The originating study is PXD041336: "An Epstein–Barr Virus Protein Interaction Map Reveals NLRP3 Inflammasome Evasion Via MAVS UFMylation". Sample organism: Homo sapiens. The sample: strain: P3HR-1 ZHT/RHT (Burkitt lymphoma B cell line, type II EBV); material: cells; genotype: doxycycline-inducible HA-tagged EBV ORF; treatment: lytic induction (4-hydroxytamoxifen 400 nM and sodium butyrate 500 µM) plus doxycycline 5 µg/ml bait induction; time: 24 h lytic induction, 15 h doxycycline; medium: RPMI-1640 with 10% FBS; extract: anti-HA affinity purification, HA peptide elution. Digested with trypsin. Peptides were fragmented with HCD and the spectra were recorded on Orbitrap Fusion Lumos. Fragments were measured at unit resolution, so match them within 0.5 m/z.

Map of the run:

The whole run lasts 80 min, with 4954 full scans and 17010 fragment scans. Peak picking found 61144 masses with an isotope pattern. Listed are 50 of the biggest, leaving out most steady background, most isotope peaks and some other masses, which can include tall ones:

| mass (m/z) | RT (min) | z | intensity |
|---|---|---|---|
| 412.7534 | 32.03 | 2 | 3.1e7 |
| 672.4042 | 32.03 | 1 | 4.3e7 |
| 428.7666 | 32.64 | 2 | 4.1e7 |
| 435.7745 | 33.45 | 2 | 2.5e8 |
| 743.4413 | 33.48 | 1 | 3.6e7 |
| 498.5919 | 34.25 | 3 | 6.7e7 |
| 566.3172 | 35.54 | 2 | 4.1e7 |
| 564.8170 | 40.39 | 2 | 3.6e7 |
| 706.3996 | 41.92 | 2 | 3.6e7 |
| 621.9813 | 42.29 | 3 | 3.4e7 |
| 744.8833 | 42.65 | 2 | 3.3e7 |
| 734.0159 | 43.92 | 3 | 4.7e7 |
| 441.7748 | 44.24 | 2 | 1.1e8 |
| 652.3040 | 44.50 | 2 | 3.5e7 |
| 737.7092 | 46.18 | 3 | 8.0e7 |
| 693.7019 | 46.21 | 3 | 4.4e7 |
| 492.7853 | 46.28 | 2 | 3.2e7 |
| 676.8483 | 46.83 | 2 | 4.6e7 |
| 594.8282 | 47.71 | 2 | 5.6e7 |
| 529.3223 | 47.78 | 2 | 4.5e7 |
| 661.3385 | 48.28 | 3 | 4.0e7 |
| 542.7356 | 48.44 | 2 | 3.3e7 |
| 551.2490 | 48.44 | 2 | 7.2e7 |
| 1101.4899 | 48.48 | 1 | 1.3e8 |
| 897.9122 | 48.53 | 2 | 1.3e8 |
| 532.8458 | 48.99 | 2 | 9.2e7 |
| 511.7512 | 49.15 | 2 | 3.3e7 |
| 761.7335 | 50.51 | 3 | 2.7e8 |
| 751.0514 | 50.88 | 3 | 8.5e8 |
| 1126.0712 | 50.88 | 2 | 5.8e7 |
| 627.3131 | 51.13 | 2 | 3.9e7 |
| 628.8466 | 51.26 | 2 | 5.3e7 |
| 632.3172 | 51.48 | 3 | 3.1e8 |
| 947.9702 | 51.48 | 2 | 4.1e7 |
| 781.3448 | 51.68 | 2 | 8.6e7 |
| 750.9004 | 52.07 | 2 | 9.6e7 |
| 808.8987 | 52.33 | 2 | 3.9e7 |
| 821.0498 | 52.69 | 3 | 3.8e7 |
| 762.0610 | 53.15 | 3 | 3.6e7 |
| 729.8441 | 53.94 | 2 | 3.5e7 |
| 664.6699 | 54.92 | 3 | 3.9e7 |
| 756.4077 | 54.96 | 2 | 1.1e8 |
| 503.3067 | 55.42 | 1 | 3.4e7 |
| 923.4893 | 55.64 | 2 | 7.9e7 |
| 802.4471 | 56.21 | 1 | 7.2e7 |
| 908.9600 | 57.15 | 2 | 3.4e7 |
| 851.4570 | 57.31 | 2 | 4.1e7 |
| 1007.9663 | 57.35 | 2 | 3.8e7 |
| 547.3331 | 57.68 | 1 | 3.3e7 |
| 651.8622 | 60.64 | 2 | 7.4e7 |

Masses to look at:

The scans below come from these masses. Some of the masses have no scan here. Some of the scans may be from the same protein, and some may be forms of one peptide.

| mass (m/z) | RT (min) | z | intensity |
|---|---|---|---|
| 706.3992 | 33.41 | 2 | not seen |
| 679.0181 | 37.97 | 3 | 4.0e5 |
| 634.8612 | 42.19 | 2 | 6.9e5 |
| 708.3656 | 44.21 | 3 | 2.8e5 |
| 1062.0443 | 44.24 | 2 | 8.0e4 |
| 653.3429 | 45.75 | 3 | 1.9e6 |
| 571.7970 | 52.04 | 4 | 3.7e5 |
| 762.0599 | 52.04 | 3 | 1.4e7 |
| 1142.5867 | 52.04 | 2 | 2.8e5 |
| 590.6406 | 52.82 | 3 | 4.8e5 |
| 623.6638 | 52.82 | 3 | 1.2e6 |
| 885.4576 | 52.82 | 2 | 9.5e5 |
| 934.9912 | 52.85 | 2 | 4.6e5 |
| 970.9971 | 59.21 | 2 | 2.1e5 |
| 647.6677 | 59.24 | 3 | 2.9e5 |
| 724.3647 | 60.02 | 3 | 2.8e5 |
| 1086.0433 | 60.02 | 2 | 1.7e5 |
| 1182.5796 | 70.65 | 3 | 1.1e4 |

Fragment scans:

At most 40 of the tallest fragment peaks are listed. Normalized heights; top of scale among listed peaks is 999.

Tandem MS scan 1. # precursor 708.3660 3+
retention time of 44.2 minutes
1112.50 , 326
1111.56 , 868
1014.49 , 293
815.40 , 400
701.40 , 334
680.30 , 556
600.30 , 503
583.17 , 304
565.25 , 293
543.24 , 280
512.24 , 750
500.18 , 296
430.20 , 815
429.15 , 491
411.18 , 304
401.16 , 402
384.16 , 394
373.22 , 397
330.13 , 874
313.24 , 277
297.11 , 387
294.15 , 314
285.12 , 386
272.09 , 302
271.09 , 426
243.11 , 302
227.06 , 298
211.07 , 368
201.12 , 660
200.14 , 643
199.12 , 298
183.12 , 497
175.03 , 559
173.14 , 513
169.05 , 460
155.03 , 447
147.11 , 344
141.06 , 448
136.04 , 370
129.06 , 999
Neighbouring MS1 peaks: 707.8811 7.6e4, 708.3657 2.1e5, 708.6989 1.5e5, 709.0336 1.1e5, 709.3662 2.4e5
Annotation: 175.03 [y1], 297.11 [y5^2], 680.30 [y6], 201.12 [b2], 401.16 [b4], 500.18 [b10^2], 543.24 [b11^2], 600.30 [b12^2], 173.14 [a2]
Suggested sequence: ISSLMLPNAASISSASPFSSR
Reliability: high, 90%
Also possible: -
From: ETS domain-containing protein Elk-3 (ELK3, P41970)

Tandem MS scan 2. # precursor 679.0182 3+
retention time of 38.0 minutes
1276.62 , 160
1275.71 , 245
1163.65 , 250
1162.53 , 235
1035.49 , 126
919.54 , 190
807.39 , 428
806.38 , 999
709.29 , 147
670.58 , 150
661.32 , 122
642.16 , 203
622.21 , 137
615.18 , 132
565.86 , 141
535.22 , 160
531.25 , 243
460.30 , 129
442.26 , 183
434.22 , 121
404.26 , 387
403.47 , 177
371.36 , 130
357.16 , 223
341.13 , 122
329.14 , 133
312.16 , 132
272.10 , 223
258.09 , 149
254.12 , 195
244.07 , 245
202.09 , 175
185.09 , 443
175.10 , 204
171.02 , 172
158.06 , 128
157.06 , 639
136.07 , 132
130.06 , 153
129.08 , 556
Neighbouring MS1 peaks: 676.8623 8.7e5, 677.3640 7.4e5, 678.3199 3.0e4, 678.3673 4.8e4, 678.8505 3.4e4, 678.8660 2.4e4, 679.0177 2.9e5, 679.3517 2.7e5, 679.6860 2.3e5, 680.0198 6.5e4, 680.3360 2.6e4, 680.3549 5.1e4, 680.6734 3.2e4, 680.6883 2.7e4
Annotation: 404.26 [y3], 535.22 [y4], 622.21 [y5], 312.16 [y5^2], 709.29 [y6], 806.38 [y7], 919.54 [y8], 460.30 [y8^2], 1162.53 [y11], 1275.71 [y12], 185.09 [b2], 272.10 [b3], 661.32 [b7], 615.18 [b13^2], 129.08 [y1-18], 258.09 [y2-18], 254.12 [b3-18], 157.06 [a2], 244.07 [a3 or b5^2], 807.39 [y7 iso1], 1276.62 [y12 iso1]
Suggested sequence: LASTNSSVLGADLPSSMKEK
Reliability: very high, 99%
Also possible: -
From: Treacle protein (TCOF1, Q13428)

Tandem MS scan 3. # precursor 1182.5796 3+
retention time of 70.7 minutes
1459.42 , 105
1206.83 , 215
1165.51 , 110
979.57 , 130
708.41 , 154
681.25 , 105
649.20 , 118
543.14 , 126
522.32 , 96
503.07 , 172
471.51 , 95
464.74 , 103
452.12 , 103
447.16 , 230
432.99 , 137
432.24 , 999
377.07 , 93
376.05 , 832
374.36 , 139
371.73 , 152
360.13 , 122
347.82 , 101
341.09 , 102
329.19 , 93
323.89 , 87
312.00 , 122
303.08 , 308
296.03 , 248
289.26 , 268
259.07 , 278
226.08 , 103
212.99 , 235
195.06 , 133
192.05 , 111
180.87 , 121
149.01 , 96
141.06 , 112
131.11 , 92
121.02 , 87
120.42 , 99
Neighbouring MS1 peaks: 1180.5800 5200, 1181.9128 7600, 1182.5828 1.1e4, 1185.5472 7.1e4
Annotation: none
Suggested sequence: not identified

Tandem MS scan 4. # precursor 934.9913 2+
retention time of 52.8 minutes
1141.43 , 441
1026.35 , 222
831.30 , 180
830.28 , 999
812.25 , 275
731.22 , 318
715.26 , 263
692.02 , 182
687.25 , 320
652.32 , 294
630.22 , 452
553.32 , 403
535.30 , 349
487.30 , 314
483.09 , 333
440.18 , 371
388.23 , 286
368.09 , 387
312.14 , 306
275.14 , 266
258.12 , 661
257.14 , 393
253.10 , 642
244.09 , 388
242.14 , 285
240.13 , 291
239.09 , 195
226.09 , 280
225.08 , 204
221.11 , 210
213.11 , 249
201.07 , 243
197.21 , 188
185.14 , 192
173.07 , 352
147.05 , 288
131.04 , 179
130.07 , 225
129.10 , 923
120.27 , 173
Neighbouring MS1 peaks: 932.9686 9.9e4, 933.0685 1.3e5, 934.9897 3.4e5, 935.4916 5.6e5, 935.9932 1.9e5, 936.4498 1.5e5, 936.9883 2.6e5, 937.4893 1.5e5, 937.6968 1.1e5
Annotation: 147.05 [y1], 275.14 [y2], 388.23 [y3], 487.30 [y4], 201.07 [b2], 715.26 [b6], 830.28 [b7], 1026.35 [b9], 1141.43 [b10], 692.02 [b12^2], 129.10 [y1-18], 257.14 [y2-18], 258.12 [y2-17], 812.25 [b7-18], 173.07 [a2], 687.25 [a6], 831.30 [b7 iso1]
Suggested sequence: VTFDDHDPVDKIVLQK
Reliability: very high, 99%
Also possible: -
From: Heterogeneous nuclear ribonucleoproteins A2/B1 (HNRNPA2B1, P22626)

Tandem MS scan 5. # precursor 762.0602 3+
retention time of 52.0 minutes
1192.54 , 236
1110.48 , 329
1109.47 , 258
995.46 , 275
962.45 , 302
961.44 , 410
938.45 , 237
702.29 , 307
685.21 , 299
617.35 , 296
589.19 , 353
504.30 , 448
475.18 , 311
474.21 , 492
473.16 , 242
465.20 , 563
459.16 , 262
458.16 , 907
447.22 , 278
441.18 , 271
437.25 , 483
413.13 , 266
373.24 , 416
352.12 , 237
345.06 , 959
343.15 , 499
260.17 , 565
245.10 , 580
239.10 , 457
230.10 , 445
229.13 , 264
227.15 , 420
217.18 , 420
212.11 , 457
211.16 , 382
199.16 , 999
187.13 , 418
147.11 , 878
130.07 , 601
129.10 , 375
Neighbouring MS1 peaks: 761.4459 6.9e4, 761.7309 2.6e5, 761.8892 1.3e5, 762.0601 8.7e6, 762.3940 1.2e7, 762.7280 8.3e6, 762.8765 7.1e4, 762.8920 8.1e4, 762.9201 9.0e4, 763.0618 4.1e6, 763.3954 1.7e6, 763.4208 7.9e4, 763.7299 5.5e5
Annotation: 147.11 [y1], 260.17 [y2], 373.24 [y3], 187.13 [y3^2], 504.30 [y4], 617.35 [y5], 961.44 [y8], 227.15 [b2], 465.20 [b4], 129.10 [y1-18], 447.22 [b4-18], 1192.54 [b11-17], 199.16 [a2], 962.45 [y8 iso1]
Suggested sequence: IITHPNFNGNTLDNDIMLIK at M+1
Reliability: high, 90%
Also possible: -
From: Trypsin (P00761, Sus scrofa), a common contaminant

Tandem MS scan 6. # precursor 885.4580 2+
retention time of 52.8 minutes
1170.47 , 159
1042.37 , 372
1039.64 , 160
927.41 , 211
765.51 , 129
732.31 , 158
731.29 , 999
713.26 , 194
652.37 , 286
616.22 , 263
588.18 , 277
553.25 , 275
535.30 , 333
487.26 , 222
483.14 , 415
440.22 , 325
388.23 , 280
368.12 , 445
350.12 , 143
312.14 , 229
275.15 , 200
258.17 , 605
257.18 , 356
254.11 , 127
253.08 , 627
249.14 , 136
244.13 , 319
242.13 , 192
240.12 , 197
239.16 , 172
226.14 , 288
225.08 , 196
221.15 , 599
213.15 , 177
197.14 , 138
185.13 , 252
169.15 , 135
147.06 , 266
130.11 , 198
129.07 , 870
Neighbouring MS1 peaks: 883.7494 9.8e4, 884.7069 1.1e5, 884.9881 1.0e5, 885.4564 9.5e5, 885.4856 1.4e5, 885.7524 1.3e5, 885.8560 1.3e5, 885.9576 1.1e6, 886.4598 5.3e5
Against scan 4, this peptide measures about 99.07 Da lighter. The two peak together, so the shorter may have broken off the longer in the ion source. Recurring here: that scan's y1, y2, y3 and y4. Shifted by that mass: that scan's b6 to 616.22 (b5 here), b7 to 731.29 (b6 here), b9 to 927.41 (b8 here), b10 to 1042.37 (b9 here).
Annotation: 147.06 [y1], 275.15 [y2], 388.23 [y3], 487.26 [y4], 1039.64 [y9], 249.14 [b2], 616.22 [b5], 731.29 [b6], 927.41 [b8], 1042.37 [b9], 1170.47 [b10], 129.07 [y1-18], 257.18 [y2-18], 258.17 [y2-17], 713.26 [b6-18], 221.15 [a2], 588.18 [a5], 732.31 [b6 iso1]
Suggested sequence: TFDDHDPVDKIVLQK
Reliability: very high, 99%
Also possible: -
From: Heterogeneous nuclear ribonucleoproteins A2/B1 (HNRNPA2B1, P22626)

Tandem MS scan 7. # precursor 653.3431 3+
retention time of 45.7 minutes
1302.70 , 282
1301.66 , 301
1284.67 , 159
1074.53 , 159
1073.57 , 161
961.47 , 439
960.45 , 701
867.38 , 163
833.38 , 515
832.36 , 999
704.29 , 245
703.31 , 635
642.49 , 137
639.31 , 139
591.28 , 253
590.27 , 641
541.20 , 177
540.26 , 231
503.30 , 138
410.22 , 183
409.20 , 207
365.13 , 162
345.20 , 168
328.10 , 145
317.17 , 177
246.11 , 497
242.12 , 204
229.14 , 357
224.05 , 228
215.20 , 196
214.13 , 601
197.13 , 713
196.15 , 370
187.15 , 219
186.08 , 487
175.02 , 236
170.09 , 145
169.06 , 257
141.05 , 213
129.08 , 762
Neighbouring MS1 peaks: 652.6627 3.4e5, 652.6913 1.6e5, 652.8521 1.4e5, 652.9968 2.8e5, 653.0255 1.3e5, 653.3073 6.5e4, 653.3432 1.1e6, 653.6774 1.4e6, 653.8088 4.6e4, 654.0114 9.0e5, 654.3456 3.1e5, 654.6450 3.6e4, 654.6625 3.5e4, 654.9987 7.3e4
Annotation: 175.02 [y1], 246.11 [y2], 503.30 [y4], 590.27 [y5], 703.31 [y6], 832.36 [y7], 960.45 [y8], 1073.57 [y9], 1301.66 [y11], 242.12 [b2], 642.49 [y11-18^2], 224.05 [b2-18], 409.20 [b4-18], 540.26 [b5-18], 639.31 [b6-18], 867.38 [b8-18], 214.13 [a2], 591.28 [y5 iso1], 704.29 [y6 iso1], 833.38 [y7 iso1], 961.47 [y8 iso1], 1302.70 [y11 iso1]
Suggested sequence: QLANMVNNLKEISQEAR
Reliability: very high, 99%
Also possible: -
From: E3 ubiquitin-protein ligase TRIM21 (TRIM21, P19474)

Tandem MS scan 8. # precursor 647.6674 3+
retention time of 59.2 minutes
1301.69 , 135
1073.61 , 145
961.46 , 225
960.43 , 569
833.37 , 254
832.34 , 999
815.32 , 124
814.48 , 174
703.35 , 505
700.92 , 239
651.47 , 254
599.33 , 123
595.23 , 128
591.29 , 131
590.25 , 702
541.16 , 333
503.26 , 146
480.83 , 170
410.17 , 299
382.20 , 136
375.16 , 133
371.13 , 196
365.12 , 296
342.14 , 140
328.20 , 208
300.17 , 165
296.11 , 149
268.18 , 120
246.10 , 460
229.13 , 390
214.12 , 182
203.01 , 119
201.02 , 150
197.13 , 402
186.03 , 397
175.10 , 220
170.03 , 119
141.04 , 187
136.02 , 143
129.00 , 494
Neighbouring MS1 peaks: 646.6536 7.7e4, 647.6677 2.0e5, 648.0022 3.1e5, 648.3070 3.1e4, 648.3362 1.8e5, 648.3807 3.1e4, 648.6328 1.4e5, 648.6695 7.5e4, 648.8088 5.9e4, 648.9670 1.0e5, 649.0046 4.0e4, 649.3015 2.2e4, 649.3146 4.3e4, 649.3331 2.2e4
Relative to scan 7, this peptide measures about 17.03 Da lighter. Recurring here: scan 7's y2, y4, y5, y6, y7, y8, y9 and y11.
Annotation: 175.10 [y1], 246.10 [y2], 375.16 [y3], 503.26 [y4], 590.25 [y5], 703.35 [y6], 832.34 [y7], 960.43 [y8], 480.83 [y8^2], 1073.61 [y9], 1301.69 [y11], 651.47 [y11^2], 700.92 [y12^2], 296.11 [b3], 410.17 [b4], 541.16 [b5], 229.13 [y2-17], 197.13 [a2], 268.18 [a3], 382.20 [a4], 814.48 [y14-18^2 or y7-18], 591.29 [y5 iso1], 833.37 [y7 iso1], 961.46 [y8 iso1]
Suggested sequence: [Gln->pyro-Glu]-QLANMVNNLKEISQEAR
Reliability: very high, 99%
Also possible: -
From: E3 ubiquitin-protein ligase TRIM21 (TRIM21, P19474)

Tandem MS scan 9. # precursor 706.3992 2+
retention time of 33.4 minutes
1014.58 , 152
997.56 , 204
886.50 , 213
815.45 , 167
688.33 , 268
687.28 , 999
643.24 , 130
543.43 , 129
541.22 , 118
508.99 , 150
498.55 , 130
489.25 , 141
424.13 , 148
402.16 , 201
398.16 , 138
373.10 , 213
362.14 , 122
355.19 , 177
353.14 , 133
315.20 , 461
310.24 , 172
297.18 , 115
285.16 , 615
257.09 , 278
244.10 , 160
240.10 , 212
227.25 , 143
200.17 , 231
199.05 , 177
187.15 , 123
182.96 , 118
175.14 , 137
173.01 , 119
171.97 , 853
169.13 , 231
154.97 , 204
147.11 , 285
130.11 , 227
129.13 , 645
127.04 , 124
Annotation: 147.11 [y1], 315.20 [y3], 402.16 [y4], 489.25 [y5], 687.28 [y7], 815.45 [y8], 886.50 [y9], 1014.58 [y10], 171.97 [b2], 285.16 [b3], 398.16 [b4], 129.13 [y1-18], 200.17 [y2-18], 297.18 [y3-18], 997.56 [y10-17], 154.97 [b2-17], 257.09 [a3], 688.33 [y7 iso1]
Suggested sequence: GNILQAKPTSSPAK
Reliability: very high, 99%
Also possible: -
From: Treacle protein (TCOF1, Q13428)

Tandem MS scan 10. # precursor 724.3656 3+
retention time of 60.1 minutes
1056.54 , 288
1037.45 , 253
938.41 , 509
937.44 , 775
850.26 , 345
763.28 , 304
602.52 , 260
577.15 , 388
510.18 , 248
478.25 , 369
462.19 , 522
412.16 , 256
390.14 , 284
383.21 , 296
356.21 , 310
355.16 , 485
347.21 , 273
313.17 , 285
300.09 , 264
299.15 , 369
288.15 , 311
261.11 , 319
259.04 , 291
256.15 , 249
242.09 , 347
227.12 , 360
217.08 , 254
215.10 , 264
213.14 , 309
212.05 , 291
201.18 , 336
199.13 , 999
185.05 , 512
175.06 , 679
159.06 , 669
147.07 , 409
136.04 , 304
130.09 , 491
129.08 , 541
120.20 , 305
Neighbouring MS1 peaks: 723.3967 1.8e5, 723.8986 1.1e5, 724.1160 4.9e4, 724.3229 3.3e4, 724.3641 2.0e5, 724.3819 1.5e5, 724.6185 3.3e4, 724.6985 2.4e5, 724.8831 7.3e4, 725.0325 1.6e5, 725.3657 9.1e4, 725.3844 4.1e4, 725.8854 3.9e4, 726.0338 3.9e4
Annotation: 175.06 [y1], 462.19 [y4], 577.15 [y5], 763.28 [y6], 850.26 [y7], 937.44 [y8], 256.15 [y2-18], 217.08 [b2-18], 510.18 [y9-17^2 or y9-18^2], 159.06 [imm. W], 938.41 [y8 iso1]
Suggested sequence: FSPNTSQFLLVSSWDTSVR
Reliability: high, 90%
Also possible: -

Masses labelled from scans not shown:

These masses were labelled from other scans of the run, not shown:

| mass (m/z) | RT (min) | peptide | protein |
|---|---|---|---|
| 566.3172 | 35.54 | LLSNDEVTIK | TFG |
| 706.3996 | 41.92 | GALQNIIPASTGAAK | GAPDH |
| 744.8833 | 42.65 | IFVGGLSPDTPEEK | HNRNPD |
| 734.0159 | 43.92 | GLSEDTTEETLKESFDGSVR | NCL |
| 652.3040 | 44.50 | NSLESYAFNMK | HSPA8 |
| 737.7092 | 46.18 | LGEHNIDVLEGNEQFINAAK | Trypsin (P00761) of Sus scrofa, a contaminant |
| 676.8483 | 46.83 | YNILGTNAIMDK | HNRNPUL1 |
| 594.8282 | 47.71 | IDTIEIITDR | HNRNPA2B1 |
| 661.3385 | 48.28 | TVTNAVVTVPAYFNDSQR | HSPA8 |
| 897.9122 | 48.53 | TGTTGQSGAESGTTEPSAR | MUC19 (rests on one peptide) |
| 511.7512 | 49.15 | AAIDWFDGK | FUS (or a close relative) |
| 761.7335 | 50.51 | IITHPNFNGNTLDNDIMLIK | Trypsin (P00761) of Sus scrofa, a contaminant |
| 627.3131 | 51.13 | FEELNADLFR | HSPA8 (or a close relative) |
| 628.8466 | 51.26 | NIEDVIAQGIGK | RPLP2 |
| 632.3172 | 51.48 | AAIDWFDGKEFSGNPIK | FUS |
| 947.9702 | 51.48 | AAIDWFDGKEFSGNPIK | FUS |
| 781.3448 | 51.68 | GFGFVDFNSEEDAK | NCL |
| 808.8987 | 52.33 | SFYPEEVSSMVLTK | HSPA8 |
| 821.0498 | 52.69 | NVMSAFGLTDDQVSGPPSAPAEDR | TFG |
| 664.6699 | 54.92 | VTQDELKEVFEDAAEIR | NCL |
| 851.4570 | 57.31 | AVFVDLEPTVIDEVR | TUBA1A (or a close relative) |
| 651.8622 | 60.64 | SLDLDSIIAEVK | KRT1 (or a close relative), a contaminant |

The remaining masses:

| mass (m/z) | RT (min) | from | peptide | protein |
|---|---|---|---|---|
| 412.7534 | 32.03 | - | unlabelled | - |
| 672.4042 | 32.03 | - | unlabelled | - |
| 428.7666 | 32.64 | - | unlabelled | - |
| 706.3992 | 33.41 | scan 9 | GNILQAKPTSSPAK | TCOF1 |
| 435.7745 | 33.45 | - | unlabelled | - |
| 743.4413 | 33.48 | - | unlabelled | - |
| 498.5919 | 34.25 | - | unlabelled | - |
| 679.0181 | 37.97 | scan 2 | LASTNSSVLGADLPSSMKEK | TCOF1 |
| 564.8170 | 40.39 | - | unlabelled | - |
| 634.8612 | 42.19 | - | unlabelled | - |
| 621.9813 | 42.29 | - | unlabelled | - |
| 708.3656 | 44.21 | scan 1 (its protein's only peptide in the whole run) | ISSLMLPNAASISSASPFSSR | ELK3 (rests on one peptide) |
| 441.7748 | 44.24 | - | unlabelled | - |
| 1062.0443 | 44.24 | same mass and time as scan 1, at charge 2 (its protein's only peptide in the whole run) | ISSLMLPNAASISSASPFSSR | ELK3 (rests on one peptide) |
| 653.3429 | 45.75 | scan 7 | QLANMVNNLKEISQEAR | TRIM21 |
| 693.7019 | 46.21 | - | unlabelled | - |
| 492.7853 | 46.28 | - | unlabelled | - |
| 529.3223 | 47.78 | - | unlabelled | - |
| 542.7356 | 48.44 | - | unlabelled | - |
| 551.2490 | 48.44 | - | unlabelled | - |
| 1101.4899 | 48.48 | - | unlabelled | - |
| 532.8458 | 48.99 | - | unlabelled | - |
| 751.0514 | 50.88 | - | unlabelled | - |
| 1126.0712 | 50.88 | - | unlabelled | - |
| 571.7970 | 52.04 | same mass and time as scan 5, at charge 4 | IITHPNFNGNTLDNDIMLIK at M+1 | Trypsin (P00761) of Sus scrofa, a contaminant |
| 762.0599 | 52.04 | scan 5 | IITHPNFNGNTLDNDIMLIK at M+1 | Trypsin (P00761) of Sus scrofa, a contaminant |
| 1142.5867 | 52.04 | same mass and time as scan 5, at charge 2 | IITHPNFNGNTLDNDIMLIK at M+1 | Trypsin (P00761) of Sus scrofa, a contaminant |
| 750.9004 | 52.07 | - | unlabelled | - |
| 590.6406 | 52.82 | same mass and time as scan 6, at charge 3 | TFDDHDPVDKIVLQK | HNRNPA2B1 |
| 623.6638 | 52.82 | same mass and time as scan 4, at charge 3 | VTFDDHDPVDKIVLQK | HNRNPA2B1 |
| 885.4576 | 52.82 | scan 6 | TFDDHDPVDKIVLQK | HNRNPA2B1 |
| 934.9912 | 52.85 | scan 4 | VTFDDHDPVDKIVLQK | HNRNPA2B1 |
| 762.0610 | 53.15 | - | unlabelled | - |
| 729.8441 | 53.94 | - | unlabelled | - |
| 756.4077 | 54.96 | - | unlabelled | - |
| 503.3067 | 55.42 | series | likely an ethoxylated polymer, one of a series 44.026 Da apart in neutral mass | - |
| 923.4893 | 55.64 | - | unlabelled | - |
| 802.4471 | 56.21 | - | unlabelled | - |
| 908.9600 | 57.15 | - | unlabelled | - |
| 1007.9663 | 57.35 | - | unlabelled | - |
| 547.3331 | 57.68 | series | likely an ethoxylated polymer, one of a series 44.026 Da apart in neutral mass | - |
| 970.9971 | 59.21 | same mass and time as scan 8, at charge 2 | [Gln->pyro-Glu]-QLANMVNNLKEISQEAR | TRIM21 |
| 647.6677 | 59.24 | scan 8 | [Gln->pyro-Glu]-QLANMVNNLKEISQEAR | TRIM21 |
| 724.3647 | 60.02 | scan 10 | FSPNTSQFLLVSSWDTSVR | - |
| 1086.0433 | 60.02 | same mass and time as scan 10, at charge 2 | FSPNTSQFLLVSSWDTSVR | - |
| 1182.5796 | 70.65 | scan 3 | unlabelled | - |

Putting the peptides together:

- Scans 2 and 9: 2 peptides of Treacle protein (TCOF1, Q13428). These scans cover residues 105-124 and 573-586 of its 1488 residues.
- Scans 4 and 6: 2 peptides of Heterogeneous nuclear ribonucleoproteins A2/B1 (HNRNPA2B1, P22626). These scans cover residues 158-173 of its 353 residues.